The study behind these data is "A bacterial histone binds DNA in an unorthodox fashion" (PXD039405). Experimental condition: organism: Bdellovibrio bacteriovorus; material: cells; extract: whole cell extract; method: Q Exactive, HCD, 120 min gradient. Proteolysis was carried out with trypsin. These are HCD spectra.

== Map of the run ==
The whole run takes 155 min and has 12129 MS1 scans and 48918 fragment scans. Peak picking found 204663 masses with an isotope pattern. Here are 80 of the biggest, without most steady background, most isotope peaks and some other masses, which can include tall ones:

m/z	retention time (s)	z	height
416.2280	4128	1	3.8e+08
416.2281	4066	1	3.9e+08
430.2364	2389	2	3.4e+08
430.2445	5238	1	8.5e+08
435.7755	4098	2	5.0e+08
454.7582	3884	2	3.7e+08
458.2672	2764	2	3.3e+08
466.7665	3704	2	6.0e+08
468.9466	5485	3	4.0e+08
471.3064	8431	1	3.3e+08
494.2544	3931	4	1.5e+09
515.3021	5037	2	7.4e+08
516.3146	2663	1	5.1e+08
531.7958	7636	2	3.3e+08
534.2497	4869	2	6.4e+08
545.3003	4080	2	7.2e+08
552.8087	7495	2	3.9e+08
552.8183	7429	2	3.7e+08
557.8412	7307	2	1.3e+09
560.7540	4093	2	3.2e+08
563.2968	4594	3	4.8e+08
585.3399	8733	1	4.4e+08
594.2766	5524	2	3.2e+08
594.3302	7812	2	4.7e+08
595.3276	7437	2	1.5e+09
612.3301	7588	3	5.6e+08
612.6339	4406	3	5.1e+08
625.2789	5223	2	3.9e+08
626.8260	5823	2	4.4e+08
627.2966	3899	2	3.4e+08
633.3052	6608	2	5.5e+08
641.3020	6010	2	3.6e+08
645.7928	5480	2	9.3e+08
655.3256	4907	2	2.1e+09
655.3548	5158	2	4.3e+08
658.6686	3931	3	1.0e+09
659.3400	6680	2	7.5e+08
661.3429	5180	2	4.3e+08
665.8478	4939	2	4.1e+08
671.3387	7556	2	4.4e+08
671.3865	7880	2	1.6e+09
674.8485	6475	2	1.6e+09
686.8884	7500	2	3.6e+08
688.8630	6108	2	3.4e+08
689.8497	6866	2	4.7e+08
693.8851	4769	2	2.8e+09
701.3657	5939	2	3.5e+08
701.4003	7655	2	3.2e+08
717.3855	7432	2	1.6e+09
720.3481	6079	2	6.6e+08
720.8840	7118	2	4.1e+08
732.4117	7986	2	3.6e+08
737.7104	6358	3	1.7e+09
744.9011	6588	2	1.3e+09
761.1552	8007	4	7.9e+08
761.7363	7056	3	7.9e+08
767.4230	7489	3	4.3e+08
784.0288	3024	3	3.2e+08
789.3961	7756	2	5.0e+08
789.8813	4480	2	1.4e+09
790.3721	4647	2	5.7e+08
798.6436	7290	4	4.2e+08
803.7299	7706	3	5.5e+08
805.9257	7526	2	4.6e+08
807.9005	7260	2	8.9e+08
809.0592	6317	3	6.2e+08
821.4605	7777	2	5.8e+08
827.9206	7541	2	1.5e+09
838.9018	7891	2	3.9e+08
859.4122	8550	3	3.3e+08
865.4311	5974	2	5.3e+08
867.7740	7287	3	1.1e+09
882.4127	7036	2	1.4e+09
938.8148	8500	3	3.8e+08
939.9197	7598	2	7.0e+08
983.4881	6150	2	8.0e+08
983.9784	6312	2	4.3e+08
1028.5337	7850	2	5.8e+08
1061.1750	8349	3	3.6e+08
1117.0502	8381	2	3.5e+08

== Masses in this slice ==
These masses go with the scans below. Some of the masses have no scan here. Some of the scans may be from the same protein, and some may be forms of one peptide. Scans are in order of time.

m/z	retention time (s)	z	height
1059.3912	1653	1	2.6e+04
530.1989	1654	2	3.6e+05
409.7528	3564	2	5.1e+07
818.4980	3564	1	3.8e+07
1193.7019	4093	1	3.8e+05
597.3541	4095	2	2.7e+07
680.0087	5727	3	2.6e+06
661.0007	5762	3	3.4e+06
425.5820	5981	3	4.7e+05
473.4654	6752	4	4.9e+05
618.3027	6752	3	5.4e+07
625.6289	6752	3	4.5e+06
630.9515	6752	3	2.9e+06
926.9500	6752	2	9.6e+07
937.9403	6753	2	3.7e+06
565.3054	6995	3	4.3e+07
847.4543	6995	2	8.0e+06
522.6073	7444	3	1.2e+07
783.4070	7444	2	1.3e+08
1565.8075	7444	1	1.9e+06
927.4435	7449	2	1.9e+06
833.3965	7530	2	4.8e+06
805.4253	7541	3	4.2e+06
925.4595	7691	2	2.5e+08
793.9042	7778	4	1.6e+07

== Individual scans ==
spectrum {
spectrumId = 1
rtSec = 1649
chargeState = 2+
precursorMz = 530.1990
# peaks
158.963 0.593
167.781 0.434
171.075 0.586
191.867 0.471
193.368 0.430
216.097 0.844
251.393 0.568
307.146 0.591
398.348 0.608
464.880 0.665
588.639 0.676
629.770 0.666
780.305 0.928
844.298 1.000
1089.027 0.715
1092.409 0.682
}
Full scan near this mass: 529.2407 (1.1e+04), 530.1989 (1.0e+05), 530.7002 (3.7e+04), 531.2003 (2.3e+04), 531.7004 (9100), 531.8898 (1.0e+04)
Peptide matches:
- TNAGM[Oxidation]M[Oxidation]DC[Carbamidomethyl]K, high, 90%
Marked peaks: {"307.146": "y2 +C[Carbamidomethyl]K", "844.298": "y7", "216.097": "b2 +TN", "780.305": "y7-CH4SO"}

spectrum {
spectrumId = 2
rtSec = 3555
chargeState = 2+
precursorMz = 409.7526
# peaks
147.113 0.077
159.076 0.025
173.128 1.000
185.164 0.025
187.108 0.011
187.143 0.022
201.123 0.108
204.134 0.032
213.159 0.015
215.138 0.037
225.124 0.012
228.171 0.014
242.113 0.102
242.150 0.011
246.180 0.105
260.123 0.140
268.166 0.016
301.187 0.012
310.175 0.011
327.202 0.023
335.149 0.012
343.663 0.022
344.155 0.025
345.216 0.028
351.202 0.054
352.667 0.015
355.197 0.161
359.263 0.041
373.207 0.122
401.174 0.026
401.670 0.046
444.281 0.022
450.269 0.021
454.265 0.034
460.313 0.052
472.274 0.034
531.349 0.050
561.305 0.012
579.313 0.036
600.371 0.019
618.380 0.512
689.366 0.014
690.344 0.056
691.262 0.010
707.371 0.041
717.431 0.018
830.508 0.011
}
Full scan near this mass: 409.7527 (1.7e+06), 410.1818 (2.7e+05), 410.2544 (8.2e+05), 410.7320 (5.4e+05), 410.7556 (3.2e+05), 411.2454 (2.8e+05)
Peptide matches:
- SISATLVK, very high, 99%
Marked peaks: {"147.113": "y1 +K", "246.180": "y2 +V", "359.263": "y3 +L", "460.313": "y4 +T", "531.349": "y5 +A", "618.380": "y6 +S", "201.123": "b2 +SI", "228.171": "y2-H2O", "600.371": "y6-H2O", "173.128": "a2", "159.076": "int. SA", "185.164": "int. LV-CO", "187.143": "int. TL-CO", "213.159": "int. LV", "215.138": "int. TL", "242.113": "int. SAT-H2O", "260.123": "int. SAT", "373.207": "int. ISAT"}

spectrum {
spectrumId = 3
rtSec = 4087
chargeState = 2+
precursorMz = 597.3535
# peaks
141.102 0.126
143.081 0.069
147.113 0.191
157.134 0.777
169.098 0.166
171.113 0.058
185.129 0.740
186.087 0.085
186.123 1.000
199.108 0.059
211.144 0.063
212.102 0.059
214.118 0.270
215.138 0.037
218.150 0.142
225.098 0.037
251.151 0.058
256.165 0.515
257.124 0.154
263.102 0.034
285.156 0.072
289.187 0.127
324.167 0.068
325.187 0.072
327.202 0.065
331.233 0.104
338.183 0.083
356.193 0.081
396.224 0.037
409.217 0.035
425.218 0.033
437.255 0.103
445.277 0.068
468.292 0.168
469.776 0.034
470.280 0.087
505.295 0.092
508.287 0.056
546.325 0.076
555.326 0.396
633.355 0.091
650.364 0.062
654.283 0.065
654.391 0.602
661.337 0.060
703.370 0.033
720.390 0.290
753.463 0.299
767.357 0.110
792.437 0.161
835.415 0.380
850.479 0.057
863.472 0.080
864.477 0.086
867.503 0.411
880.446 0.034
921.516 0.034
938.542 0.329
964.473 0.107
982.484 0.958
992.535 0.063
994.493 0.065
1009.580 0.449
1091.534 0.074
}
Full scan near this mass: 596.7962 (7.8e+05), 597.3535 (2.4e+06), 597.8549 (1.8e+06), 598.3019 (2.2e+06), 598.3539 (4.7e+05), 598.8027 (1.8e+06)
Peptide matches:
- ALAANVVSHLAK, very high, 99%
Marked peaks: {"147.113": "y1 +K", "218.150": "y2 +A", "331.233": "y3 +L", "468.292": "y4 +H", "555.326": "y5 +S", "654.391": "y6 +V", "753.463": "y7 +V", "867.503": "y8 +N", "938.542": "y9 +A", "469.776": "y9^2", "1009.580": "y10 +A", "505.295": "y10^2", "185.129": "b2 +AL", "256.165": "b3 +A", "327.202": "b4 +A", "863.472": "b9", "850.479": "y8-NH3", "921.516": "y9-NH3", "157.134": "a2", "143.081": "int. AA", "186.087": "int. AN", "186.123": "int. NV-CO", "214.118": "int. NV", "225.098": "int. SH", "251.151": "int. HL", "257.124": "int. AAN", "285.156": "int. ANV", "324.167": "int. VSH", "338.183": "int. SHL", "356.193": "int. AANV", "409.217": "int. SHLA", "864.477": "b9+i"}

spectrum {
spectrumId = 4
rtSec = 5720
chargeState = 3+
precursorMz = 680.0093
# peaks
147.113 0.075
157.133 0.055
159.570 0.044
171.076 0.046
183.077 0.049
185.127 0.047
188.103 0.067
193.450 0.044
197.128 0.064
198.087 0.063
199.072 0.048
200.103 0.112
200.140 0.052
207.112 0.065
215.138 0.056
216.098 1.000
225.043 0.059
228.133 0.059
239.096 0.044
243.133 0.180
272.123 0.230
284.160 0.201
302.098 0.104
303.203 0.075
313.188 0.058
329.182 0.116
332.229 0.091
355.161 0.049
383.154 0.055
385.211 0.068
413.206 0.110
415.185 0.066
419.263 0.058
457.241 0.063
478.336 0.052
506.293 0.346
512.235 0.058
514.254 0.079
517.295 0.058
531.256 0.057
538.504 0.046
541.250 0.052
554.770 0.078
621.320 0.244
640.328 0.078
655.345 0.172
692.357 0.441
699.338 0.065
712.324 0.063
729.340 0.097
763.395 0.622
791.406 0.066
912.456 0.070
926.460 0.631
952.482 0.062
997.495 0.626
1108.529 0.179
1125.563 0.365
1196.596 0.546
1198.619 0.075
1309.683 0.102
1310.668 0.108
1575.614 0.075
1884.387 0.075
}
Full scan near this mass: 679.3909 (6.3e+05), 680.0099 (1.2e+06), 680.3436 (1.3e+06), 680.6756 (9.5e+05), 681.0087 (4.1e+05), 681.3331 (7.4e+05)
Peptide matches:
- TNLEGDVLAQAYAADSSK[Carbamidomethyl]K, high, 90%
Marked peaks: {"147.113": "y1 +K", "332.229": "y2 +K[Carbamidomethyl]", "419.263": "y3 +S", "506.293": "y4 +S", "621.320": "y5 +D", "692.357": "y6 +A", "763.395": "y7 +A", "926.460": "y8 +Y", "997.495": "y9 +A", "1125.563": "y10 +Q", "1196.596": "y11 +A", "1309.683": "y12 +L", "655.345": "y12^2", "216.098": "b2 +TN", "329.182": "b3 +L", "729.340": "b7", "1108.529": "y10-NH3", "554.770": "y10-NH3^2", "198.087": "b2-H2O", "199.072": "b2-NH3", "712.324": "b7-NH3", "188.103": "a2", "157.133": "int. LA-CO", "185.127": "int. LA", "200.103": "int. AQ", "200.140": "int. NL-CO", "215.138": "int. LE-CO", "228.133": "int. NL", "243.133": "int. LE", "272.123": "int. GDV", "302.098": "int. EGD", "313.188": "int. LAQ", "385.211": "int. GDVL", "415.185": "int. LEGD"}

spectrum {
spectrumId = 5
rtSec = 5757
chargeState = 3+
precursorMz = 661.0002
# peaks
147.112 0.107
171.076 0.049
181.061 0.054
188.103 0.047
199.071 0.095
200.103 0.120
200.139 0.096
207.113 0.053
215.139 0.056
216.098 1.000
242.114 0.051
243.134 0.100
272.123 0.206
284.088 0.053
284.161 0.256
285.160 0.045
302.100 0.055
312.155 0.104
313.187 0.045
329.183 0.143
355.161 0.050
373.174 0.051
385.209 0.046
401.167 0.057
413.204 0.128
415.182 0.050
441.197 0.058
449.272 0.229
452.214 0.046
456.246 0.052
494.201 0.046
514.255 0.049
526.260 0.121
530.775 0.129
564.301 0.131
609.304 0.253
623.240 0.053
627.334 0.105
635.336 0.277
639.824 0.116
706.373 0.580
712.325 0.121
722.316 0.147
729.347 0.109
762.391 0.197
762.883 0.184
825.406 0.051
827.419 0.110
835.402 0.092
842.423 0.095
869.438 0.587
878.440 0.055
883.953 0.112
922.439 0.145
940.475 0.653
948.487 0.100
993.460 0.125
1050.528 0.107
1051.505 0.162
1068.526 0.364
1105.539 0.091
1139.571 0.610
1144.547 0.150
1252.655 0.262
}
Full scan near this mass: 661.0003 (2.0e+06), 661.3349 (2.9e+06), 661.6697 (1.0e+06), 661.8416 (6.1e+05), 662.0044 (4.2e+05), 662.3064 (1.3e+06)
Against scan 4, this peptide measures about 57.03 Da lighter. Recurring here: that scan's b2, b3, b7 and y1. Moved by the same mass: scan 4's y4 to 449.272, y5 to 564.301, y6 to 635.336, y7 to 706.373, y8 to 869.438.
Peptide matches:
- TNLEGDVLAQAYAADSSKK, very high, 99%
Marked peaks: {"147.112": "y1 +K", "449.272": "y4 +SSK", "564.301": "y5 +D", "635.336": "y6 +A", "706.373": "y7 +A", "869.438": "y8 +Y", "940.475": "y9 +A", "1068.526": "y10 +Q", "1139.571": "y11 +A", "1252.655": "y12 +L", "762.391": "y15^2 +GDV", "216.098": "b2 +TN", "329.183": "b3 +L", "729.347": "b7", "842.423": "b8 +L", "1050.528": "y10-H2O", "1051.505": "y10-NH3", "526.260": "y10-NH3^2", "199.071": "b2-NH3", "312.155": "b3-NH3", "441.197": "b4-NH3", "825.406": "b8-NH3", "188.103": "a2", "200.103": "int. AQ", "215.139": "int. LE-CO", "243.134": "int. LE", "272.123": "int. GDV", "284.088": "int. EGD-H2O", "302.100": "int. EGD", "313.187": "int. LAQ", "385.209": "int. GDVL", "401.167": "int. EGDV", "415.182": "int. LEGD"}

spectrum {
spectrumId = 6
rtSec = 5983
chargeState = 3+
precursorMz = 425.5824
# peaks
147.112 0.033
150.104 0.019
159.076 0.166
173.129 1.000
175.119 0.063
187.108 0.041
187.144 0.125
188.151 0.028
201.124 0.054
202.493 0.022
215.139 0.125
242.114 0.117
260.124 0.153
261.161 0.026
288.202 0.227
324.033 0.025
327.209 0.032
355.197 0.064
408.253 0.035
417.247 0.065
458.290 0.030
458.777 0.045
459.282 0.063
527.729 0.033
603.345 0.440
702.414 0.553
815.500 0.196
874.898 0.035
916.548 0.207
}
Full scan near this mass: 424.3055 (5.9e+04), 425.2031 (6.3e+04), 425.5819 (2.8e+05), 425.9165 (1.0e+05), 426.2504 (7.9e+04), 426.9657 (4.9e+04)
Against scan 2, the neutral mass is about 456.23 Da heavier. Recurring here: that scan's b2. Shifted by that mass: scan 2's y1 to 603.345 (y4 here), y2 to 702.414 (y5 here), y3 to 815.500 (y6 here), y4 to 916.548 (y7 here).
Peptide matches:
- SISATLVK[Carboxymethyl]ELR, moderate, 75%
Marked peaks: {"175.119": "y1 +R", "288.202": "y2 +L", "417.247": "y3 +E", "603.345": "y4 +K[Carboxymethyl]", "702.414": "y5 +V", "815.500": "y6 +L", "408.253": "y6^2", "916.548": "y7 +T", "458.777": "y7^2", "201.124": "b2 +SI", "173.129": "a2", "159.076": "int. SA", "187.144": "int. TL-CO", "215.139": "int. TL", "242.114": "int. SAT-H2O", "260.124": "int. SAT"}

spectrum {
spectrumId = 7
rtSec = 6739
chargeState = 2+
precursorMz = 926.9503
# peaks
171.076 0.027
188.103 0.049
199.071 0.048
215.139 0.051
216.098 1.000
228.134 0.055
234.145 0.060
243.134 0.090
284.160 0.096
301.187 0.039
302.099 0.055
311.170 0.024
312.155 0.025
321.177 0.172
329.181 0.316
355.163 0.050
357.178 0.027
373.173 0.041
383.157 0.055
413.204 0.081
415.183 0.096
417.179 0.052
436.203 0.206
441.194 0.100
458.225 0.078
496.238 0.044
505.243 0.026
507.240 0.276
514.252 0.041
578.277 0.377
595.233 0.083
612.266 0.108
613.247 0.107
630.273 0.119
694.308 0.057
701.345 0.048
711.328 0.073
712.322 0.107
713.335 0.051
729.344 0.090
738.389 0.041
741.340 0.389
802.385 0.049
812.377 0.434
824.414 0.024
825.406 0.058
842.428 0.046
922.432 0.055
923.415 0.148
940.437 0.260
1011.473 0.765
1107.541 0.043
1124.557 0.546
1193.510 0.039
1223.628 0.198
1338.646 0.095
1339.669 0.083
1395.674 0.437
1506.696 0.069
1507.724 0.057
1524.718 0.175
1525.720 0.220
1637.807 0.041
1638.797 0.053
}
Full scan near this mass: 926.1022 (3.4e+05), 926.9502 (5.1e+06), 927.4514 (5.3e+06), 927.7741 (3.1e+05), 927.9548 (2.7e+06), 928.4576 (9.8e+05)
Against scan 5, the neutral mass is about 128.09 Da lighter. Recurring here: that scan's b2, b3, b7 and b8. Moved by the same mass: that scan's y4 to 321.177 (y3 here), y5 to 436.203 (y4 here), y6 to 507.240 (y5 here), y7 to 578.277 (y6 here), y8 to 741.340 (y7 here).
Peptide matches:
- TNLEGDVLAQAYAADSSK, very high, 99%
Marked peaks: {"234.145": "y2 +SK", "321.177": "y3 +S", "436.203": "y4 +D", "507.240": "y5 +A", "578.277": "y6 +A", "741.340": "y7 +Y", "812.377": "y8 +A", "940.437": "y9 +Q", "1011.473": "y10 +A", "1124.557": "y11 +L", "1223.628": "y12 +V", "1338.646": "y13 +D", "1395.674": "y14 +G", "1524.718": "y15 +E", "1637.807": "y16 +L", "216.098": "b2 +TN", "329.181": "b3 +L", "458.225": "b4 +E", "630.273": "b6 +GD", "729.344": "b7 +V", "842.428": "b8 +L", "922.432": "y9-H2O", "923.415": "y9-NH3", "1107.541": "y11-NH3", "1506.696": "y15-H2O", "199.071": "b2-NH3", "311.170": "b3-H2O", "312.155": "b3-NH3", "441.194": "b4-NH3", "612.266": "b6-H2O", "613.247": "b6-NH3", "711.328": "b7-H2O", "824.414": "b8-H2O", "825.406": "b8-NH3", "188.103": "a2", "301.187": "a3", "701.345": "a7", "215.139": "int. LE-CO", "228.134": "int. NL", "243.134": "int. LE", "302.099": "int. EGD", "357.178": "int. NLE", "415.183": "int. LEGD", "1525.720": "y15+i", "1638.797": "y16+i"}

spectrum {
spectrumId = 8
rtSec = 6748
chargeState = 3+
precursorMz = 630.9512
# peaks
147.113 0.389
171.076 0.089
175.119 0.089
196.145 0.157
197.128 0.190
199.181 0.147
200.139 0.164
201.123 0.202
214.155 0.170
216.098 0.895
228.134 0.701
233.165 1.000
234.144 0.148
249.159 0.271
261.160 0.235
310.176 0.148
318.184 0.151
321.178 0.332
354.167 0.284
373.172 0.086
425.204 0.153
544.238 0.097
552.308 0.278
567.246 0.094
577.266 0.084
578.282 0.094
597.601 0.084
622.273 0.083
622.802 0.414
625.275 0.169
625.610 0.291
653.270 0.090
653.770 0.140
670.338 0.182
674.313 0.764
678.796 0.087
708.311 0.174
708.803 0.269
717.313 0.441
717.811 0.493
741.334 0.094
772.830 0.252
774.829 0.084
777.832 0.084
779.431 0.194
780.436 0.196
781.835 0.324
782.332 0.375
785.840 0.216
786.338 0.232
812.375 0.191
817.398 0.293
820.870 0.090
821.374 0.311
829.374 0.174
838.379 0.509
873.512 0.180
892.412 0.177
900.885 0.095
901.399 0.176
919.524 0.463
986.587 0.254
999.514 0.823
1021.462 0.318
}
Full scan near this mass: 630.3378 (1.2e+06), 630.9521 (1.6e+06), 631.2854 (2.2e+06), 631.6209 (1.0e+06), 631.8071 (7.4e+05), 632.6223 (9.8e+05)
Compared with scan 7, the neutral mass is about 37.95 Da heavier. The peaks in common include that scan's b2, y2, y3, y6, y7 and y8.
Peptide matches:
- TNLEGDVLAQAYAADSSK + a calcium ion in place of two protons (+37.947 Da) (site open), high, 90%
Marked peaks: {"147.113": "y1 +K", "234.144": "y2 +S", "321.178": "y3 +S", "578.282": "y6 +AAD", "741.334": "y7 +Y", "812.375": "y8 +A", "717.313": "y14^2", "781.835": "y15^2 +E", "838.379": "y16^2 +L", "216.098": "b2 +TN", "708.311": "y14-H2O^2", "708.803": "y14-NH3^2", "772.830": "y15-H2O^2", "829.374": "y16-H2O^2", "625.275": "parent-NH3^3", "625.610": "parent-NH3^3+i", "717.811": "y14^2+i", "782.332": "y15^2+i"}

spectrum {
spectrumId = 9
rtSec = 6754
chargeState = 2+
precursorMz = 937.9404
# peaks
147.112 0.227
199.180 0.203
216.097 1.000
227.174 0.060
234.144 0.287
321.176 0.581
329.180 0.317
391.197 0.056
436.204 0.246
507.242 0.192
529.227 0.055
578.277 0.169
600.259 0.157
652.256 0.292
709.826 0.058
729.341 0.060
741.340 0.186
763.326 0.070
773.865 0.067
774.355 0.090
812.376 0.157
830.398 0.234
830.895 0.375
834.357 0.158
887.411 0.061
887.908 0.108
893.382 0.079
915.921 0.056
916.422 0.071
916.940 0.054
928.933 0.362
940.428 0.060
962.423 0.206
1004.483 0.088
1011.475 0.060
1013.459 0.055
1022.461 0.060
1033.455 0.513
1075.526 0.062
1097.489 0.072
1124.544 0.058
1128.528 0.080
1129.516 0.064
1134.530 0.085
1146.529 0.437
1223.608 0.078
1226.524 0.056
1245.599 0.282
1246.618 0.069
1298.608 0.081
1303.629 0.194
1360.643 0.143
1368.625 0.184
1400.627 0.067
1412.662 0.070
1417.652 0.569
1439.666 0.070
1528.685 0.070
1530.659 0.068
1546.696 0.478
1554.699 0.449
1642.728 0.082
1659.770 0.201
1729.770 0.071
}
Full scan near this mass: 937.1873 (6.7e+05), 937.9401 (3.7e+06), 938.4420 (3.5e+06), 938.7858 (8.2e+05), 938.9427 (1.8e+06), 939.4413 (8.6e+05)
Relative to scan 7, this peptide measures about 21.98 Da heavier. Shared peaks include that scan's y5, y6, y7, y8, y9, y10, y11 and y12. Moved by the same mass: that scan's b6 to 652.256, y13 to 1360.643, y14 to 1417.652, y15 to 1546.696, y16 to 1659.770.
Peptide matches:
- TNLEGDVLAQAYAADSSK plus a sodium ion in place of a proton (+21.982 Da), site not determined, high, 90%
Marked peaks: {"147.112": "y1 +K", "234.144": "y2 +S", "321.176": "y3 +S", "436.204": "y4 +D", "507.242": "y5 +A", "578.277": "y6 +A", "741.340": "y7 +Y", "812.376": "y8 +A", "940.428": "y9 +Q", "1011.475": "y10 +A", "1124.544": "y11 +L", "1223.608": "y12 +V", "1360.643": "y13 +D[Cation:Na]", "1417.652": "y14 +G", "1546.696": "y15 +E", "773.865": "y15^2", "1659.770": "y16 +L", "830.398": "y16^2", "887.411": "y17^2 +N", "216.097": "b2 +TN", "329.180": "b3 +L", "652.256": "b6 +EGD[Cation:Na]", "1134.530": "b11", "1368.625": "b13 +YA", "1439.666": "b14 +A", "1554.699": "b15 +D", "1400.627": "y14-NH3", "1528.685": "y15-H2O", "1642.728": "y16-NH3", "928.933": "parent-H2O^2", "830.895": "y16^2+i", "887.908": "y17^2+i"}

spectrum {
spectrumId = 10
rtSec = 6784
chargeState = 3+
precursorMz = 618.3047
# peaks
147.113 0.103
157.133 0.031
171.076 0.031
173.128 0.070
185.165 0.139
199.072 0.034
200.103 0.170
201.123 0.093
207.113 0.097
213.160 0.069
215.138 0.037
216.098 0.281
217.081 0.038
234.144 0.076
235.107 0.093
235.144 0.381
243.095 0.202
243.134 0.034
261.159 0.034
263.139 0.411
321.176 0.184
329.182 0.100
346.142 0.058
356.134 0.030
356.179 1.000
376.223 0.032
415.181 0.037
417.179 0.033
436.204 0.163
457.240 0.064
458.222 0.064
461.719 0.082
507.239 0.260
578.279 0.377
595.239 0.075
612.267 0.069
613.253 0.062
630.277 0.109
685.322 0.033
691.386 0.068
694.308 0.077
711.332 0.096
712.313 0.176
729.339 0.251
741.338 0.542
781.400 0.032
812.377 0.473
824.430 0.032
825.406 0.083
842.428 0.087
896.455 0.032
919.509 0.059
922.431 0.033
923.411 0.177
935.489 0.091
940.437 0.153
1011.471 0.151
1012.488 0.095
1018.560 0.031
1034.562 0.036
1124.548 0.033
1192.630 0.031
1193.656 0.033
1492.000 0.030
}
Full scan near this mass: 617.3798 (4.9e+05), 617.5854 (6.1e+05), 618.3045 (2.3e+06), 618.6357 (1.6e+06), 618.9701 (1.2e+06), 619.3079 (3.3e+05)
The same neutral mass as scan 7, at another charge. The peaks in common include scan 7's y4, y5, y6, y7, y8, y9, y10 and y11.
Peptide matches:
- TNLEGDVLAQAYAADSSK, very high, 99%
Marked peaks: {"147.113": "y1 +K", "234.144": "y2 +S", "321.176": "y3 +S", "436.204": "y4 +D", "507.239": "y5 +A", "578.279": "y6 +A", "741.338": "y7 +Y", "812.377": "y8 +A", "940.437": "y9 +Q", "1011.471": "y10 +A", "1124.548": "y11 +L", "216.098": "b2 +TN", "329.182": "b3 +L", "458.222": "b4 +E", "630.277": "b6 +GD", "729.339": "b7 +V", "842.428": "b8 +L", "922.431": "y9-H2O", "923.411": "y9-NH3", "461.719": "y9-H2O^2", "199.072": "b2-NH3", "612.267": "b6-H2O", "613.253": "b6-NH3", "711.332": "b7-H2O", "712.313": "b7-NH3", "825.406": "b8-NH3", "185.165": "int. VL-CO", "200.103": "int. AQ", "207.113": "int. AY-CO", "213.160": "int. VL", "215.138": "int. LE-CO", "235.107": "int. AY", "243.134": "int. LE", "415.181": "int. LEGD"}

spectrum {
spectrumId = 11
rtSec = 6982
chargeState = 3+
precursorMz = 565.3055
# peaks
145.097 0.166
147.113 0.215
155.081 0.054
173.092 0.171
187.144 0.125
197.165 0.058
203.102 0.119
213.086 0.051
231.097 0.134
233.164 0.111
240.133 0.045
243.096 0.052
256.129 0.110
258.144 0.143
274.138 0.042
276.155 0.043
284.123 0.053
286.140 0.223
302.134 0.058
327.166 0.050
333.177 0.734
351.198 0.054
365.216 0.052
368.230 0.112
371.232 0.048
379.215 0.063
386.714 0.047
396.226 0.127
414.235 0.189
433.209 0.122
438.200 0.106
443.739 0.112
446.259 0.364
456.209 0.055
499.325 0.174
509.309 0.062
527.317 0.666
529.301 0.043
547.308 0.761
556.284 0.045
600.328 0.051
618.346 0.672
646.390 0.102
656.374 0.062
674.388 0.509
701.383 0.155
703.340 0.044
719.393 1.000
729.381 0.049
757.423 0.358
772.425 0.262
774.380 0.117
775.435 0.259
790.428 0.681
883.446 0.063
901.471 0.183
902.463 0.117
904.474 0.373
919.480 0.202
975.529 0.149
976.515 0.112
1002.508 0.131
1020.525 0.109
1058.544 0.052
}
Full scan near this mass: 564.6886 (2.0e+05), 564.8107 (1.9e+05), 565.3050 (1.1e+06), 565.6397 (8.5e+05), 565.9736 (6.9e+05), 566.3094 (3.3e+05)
Peptide matches:
- KLGDLFTEATATIGEK, very high, 99%
Marked peaks: {"147.113": "y1 +K", "276.155": "y2 +E", "333.177": "y3 +G", "446.259": "y4 +I", "547.308": "y5 +T", "618.346": "y6 +A", "719.393": "y7 +T", "790.428": "y8 +A", "919.480": "y9 +E", "1020.525": "y10 +T", "414.235": "b4", "527.317": "b5 +L", "674.388": "b6 +F", "775.435": "b7 +T", "904.474": "b8 +E", "258.144": "y2-H2O", "529.301": "y5-H2O", "600.328": "y6-H2O", "701.383": "y7-H2O", "351.198": "y7-H2O^2", "772.425": "y8-H2O", "386.714": "y8-H2O^2", "901.471": "y9-H2O", "1002.508": "y10-H2O", "396.226": "b4-H2O", "509.309": "b5-H2O", "656.374": "b6-H2O", "757.423": "b7-H2O", "379.215": "b7-H2O^2", "443.739": "b8-H2O^2", "1058.544": "b10-H2O", "499.325": "a5", "646.390": "a6", "145.097": "int. AT-CO", "155.081": "int. AT-H2O", "173.092": "int. AT", "203.102": "int. TE-CO", "213.086": "int. TE-H2O", "231.097": "int. TE", "256.129": "int. TAT-H2O", "274.138": "int. TAT", "284.123": "int. TEA-H2O", "286.140": "int. LGD", "302.134": "int. TEA", "433.209": "int. GDLF"}

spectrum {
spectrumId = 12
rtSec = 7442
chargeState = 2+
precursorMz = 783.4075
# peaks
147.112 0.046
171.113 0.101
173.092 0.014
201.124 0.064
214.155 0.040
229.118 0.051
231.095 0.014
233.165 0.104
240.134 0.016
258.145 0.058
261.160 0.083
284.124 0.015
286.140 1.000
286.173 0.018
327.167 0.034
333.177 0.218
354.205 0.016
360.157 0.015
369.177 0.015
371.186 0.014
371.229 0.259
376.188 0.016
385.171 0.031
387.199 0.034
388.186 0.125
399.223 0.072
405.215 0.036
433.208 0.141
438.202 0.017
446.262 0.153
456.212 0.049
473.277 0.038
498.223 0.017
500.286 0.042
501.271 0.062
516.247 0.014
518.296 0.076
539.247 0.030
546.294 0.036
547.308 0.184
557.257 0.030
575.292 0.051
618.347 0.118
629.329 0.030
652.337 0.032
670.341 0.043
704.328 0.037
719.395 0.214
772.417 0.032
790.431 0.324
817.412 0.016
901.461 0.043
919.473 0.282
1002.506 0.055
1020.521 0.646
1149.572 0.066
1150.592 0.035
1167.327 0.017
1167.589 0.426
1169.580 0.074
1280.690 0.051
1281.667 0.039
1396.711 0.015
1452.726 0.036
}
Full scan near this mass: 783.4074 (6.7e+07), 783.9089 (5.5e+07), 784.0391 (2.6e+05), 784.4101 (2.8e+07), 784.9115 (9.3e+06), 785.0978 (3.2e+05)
Against scan 11, this peptide measures about 128.09 Da lighter. The peaks in common include that scan's y3, y4, y5, y6, y7, y8, y9 and y10. Moved by the same mass: that scan's b4 to 286.140 (b3 here), b5 to 399.223 (b4 here), b6 to 546.294 (b5 here).
Peptide matches:
- LGDLFTEATATIGEK, very high, 99%
Marked peaks: {"147.112": "y1 +K", "333.177": "y3 +GE", "446.262": "y4 +I", "547.308": "y5 +T", "618.347": "y6 +A", "719.395": "y7 +T", "790.431": "y8 +A", "919.473": "y9 +E", "1020.521": "y10 +T", "1167.589": "y11 +F", "1452.726": "y14 +GDL", "171.113": "b2 +LG", "286.140": "b3 +D", "399.223": "b4 +L", "546.294": "b5 +F", "772.417": "y8-H2O", "901.461": "y9-H2O", "1002.506": "y10-H2O", "1149.572": "y11-H2O", "575.292": "y11-H2O^2", "629.329": "b6-H2O", "258.145": "a3", "371.229": "a4", "518.296": "a5", "173.092": "int. AT", "201.124": "int. DL-CO", "229.118": "int. DL", "231.095": "int. TE", "233.165": "int. LF-CO", "261.160": "int. LF", "376.188": "int. DLF", "433.208": "int. GDLF"}

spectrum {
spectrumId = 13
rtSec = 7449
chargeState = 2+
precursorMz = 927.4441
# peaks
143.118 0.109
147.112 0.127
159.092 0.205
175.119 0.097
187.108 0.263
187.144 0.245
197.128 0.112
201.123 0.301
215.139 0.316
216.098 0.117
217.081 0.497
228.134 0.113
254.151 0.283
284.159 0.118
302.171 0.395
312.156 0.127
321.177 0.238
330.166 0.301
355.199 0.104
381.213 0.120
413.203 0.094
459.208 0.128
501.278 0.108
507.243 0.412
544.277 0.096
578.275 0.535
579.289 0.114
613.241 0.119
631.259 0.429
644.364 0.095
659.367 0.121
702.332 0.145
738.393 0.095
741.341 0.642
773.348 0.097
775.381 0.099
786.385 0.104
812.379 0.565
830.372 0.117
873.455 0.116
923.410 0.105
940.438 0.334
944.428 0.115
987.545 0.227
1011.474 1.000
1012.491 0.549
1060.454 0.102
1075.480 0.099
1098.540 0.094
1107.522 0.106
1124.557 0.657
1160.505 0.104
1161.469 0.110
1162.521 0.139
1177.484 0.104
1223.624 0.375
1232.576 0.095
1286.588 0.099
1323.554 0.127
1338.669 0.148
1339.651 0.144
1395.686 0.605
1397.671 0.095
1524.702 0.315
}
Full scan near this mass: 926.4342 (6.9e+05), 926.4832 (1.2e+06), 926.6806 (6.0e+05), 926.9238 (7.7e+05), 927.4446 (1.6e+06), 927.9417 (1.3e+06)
Compared with scan 10, the neutral mass is about 0.98 Da heavier. The peaks in common include that scan's y3, y5, y6, y7, y8, y9, y10 and y11. Shifted by that mass: that scan's b2 to 217.081, b3 to 330.166, b4 to 459.208, b6 to 631.259.
Peptide matches:
- TN[Deamidated]LEGDVLAQAYAADSSK, very high, 98%
Marked peaks: {"147.112": "y1 +K", "321.177": "y3 +SS", "507.243": "y5 +AD", "578.275": "y6 +A", "741.341": "y7 +Y", "812.379": "y8 +A", "940.438": "y9 +Q", "1011.474": "y10 +A", "1124.557": "y11 +L", "1223.624": "y12 +V", "1395.686": "y14 +GD", "1524.702": "y15 +E", "217.081": "b2 +TN[Deamidated]", "330.166": "b3 +L", "459.208": "b4 +E", "631.259": "b6 +GD", "923.410": "y9-NH3", "1107.522": "y11-NH3", "312.156": "b3-H2O", "613.241": "b6-H2O", "302.171": "a3"}

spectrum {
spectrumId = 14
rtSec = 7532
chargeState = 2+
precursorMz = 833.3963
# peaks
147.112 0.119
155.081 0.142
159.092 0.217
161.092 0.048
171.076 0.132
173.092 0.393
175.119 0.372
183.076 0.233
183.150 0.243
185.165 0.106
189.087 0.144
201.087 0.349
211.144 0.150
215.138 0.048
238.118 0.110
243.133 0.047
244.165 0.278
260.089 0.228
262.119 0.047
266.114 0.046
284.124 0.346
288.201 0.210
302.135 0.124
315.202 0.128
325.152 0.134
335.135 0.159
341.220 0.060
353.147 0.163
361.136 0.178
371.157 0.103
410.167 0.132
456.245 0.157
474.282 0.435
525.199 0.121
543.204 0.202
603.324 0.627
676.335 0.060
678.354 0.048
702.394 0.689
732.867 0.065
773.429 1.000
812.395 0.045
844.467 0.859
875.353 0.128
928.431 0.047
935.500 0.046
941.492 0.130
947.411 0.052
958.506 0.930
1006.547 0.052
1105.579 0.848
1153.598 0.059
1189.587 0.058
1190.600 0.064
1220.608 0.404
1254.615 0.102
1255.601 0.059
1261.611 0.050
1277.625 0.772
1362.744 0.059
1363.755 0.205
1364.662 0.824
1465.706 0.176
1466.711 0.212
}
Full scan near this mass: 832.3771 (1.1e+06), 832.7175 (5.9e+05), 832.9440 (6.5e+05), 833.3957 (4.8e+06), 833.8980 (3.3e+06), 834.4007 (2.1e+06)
Peptide matches:
- EATSGDFNAAVEWLR, very high, 99%
Marked peaks: {"175.119": "y1 +R", "288.201": "y2 +L", "474.282": "y3 +W", "603.324": "y4 +E", "702.394": "y5 +V", "773.429": "y6 +A", "844.467": "y7 +A", "958.506": "y8 +N", "1105.579": "y9 +F", "1220.608": "y10 +D", "1277.625": "y11 +G", "1364.662": "y12 +S", "1465.706": "y13 +T", "201.087": "b2 +EA", "302.135": "b3 +T", "941.492": "y8-NH3", "183.076": "b2-H2O", "284.124": "b3-H2O", "371.157": "b4-H2O", "543.204": "b6-H2O", "875.353": "b9-H2O", "173.092": "a2", "161.092": "int. TS-CO", "171.076": "int. TS-H2O", "189.087": "int. TS", "260.089": "int. SGD", "262.119": "int. FN", "361.136": "int. TSGD", "159.092": "imm W", "1466.711": "y13+i"}

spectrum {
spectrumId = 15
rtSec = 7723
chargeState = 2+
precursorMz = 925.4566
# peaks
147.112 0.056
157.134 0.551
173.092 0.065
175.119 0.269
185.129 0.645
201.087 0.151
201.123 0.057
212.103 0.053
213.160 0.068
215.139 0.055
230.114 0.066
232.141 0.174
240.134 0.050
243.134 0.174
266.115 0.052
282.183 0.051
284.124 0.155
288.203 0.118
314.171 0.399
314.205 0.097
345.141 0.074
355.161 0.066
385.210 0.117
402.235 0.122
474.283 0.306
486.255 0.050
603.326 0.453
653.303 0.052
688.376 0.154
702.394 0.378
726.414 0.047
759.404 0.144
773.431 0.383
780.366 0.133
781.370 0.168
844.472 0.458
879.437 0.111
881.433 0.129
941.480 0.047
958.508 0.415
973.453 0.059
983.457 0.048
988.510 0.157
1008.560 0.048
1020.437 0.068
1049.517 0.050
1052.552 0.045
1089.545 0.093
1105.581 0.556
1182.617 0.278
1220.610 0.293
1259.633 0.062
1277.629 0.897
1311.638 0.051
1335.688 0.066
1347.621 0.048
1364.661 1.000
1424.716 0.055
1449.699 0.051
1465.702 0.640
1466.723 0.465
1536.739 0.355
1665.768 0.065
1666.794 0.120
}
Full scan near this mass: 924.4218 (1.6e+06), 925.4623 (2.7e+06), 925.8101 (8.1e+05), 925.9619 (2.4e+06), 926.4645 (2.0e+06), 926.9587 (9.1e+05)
Relative to scan 14, the neutral mass is about 184.12 Da heavier. The peaks in common include that scan's y6, y7, y8, y9, y10, y11, y12 and y13. Shifted by that mass: scan 14's b2 to 385.210 (b4 here), b3 to 486.255 (b5 here).
Peptide matches:
- ALEATSGDFNAAVEWLR, very high, 99%
Marked peaks: {"175.119": "y1 +R", "288.203": "y2 +L", "474.283": "y3 +W", "603.326": "y4 +E", "702.394": "y5 +V", "773.431": "y6 +A", "844.472": "y7 +A", "958.508": "y8 +N", "1105.581": "y9 +F", "1220.610": "y10 +D", "1277.629": "y11 +G", "1364.661": "y12 +S", "1465.702": "y13 +T", "1536.739": "y14 +A", "185.129": "b2 +AL", "314.171": "b3 +E", "385.210": "b4 +A", "486.255": "b5 +T", "941.480": "y8-NH3", "1347.621": "y12-NH3", "881.433": "y16-NH3^2", "157.134": "a2", "173.092": "int. AT", "201.087": "int. EA", "215.139": "int. LE-CO", "243.134": "int. LE"}

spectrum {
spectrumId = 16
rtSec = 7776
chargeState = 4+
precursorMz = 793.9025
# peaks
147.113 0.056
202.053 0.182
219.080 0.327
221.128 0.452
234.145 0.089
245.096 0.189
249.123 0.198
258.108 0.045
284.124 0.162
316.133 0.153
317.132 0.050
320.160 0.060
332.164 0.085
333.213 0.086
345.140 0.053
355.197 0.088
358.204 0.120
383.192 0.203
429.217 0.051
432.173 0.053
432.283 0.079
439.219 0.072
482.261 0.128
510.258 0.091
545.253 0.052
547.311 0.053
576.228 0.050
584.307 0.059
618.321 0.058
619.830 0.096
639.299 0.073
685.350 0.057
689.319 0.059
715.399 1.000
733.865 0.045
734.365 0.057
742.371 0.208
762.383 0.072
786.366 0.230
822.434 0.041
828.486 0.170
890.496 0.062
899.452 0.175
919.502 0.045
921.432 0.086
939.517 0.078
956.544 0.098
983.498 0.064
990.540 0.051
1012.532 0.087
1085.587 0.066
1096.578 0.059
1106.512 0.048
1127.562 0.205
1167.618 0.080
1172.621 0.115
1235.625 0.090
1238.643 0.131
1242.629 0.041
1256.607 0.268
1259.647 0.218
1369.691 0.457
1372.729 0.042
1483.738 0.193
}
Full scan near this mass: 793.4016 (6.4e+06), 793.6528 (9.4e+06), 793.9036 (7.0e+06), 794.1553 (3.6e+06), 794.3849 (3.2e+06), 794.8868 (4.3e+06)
Peptide matches:
- TFAQDVSLHIAAM[Oxidation]NPMAISSDQIPADVVSK, low, 50%
- TFAQDVSLHIAAMNPM[Oxidation]AISSDQIPADVVSK, low, 40%
Marked peaks for the leading candidate: {"147.113": "y1 +K", "234.145": "y2 +S", "333.213": "y3 +V", "432.283": "y4 +V", "547.311": "y5 +D", "715.399": "y7 +PA", "358.204": "y7^2", "828.486": "y8 +I", "956.544": "y9 +Q", "249.123": "b2 +TF", "320.160": "b3 +A", "939.517": "y9-NH3", "221.128": "a2", "284.124": "int. PAD", "383.192": "int. PADV", "482.261": "int. PADVV"}
Probable second peptide in the scan: AM[Oxidation]IEDLIFEAYEK (2+), giving b2 219.080, b3 332.164, y3 439.219, y4 510.258, y5 639.299, b6 689.319, y6 786.366, y7 899.452, y8 1012.532, y9 1127.562, y10 1256.607, y11 1369.691

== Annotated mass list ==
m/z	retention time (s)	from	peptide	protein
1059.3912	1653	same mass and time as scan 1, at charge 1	TNAGM[Oxidation]M[Oxidation]DC[Carbamidomethyl]K	tsf
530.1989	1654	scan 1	TNAGM[Oxidation]M[Oxidation]DC[Carbamidomethyl]K	tsf
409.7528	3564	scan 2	SISATLVK	tsf
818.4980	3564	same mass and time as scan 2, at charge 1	SISATLVK	tsf
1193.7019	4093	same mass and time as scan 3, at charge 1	ALAANVVSHLAK	tsf
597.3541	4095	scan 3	ALAANVVSHLAK	tsf
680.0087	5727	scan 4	TNLEGDVLAQAYAADSSK[Carbamidomethyl]K	tsf
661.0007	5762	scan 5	TNLEGDVLAQAYAADSSKK	tsf
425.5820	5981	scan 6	SISATLVK[Carboxymethyl]ELR (uncertain)	tsf, if the peptide is right
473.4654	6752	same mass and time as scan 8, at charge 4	TNLEGDVLAQAYAADSSK with a calcium ion in place of two protons (+37.947 Da) (unlocalised)	tsf
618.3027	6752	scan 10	TNLEGDVLAQAYAADSSK	tsf
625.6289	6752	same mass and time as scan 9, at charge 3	TNLEGDVLAQAYAADSSK plus a sodium ion in place of a proton (+21.982 Da), site not determined	tsf
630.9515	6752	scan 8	TNLEGDVLAQAYAADSSK plus a calcium ion in place of two protons (+37.947 Da), site not determined	tsf
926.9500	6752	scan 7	TNLEGDVLAQAYAADSSK	tsf
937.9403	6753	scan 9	TNLEGDVLAQAYAADSSK with a sodium ion in place of a proton (+21.982 Da); the site is not settled	tsf
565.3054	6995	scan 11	KLGDLFTEATATIGEK	tsf
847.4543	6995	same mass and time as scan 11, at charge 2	KLGDLFTEATATIGEK	tsf
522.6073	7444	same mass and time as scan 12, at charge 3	LGDLFTEATATIGEK	tsf
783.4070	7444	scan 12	LGDLFTEATATIGEK	tsf
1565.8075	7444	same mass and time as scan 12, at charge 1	LGDLFTEATATIGEK	tsf
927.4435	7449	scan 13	TN[Deamidated]LEGDVLAQAYAADSSK	tsf
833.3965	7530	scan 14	EATSGDFNAAVEWLR	tsf
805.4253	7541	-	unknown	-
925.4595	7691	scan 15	ALEATSGDFNAAVEWLR	tsf
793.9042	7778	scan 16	TFAQDVSLHIAAM[Oxidation]NPMAISSDQIPADVVSK (site uncertain)	a variant or close relative of tsf

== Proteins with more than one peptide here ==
- Scans 1, 2, 3, 4, 5, 7, 8, 9, 10, 11, 12, 13, 14, 15 and 16: 10 peptides of Elongation factor Ts (tsf, P61331) or of its close relatives. Scan 6 may belong here too.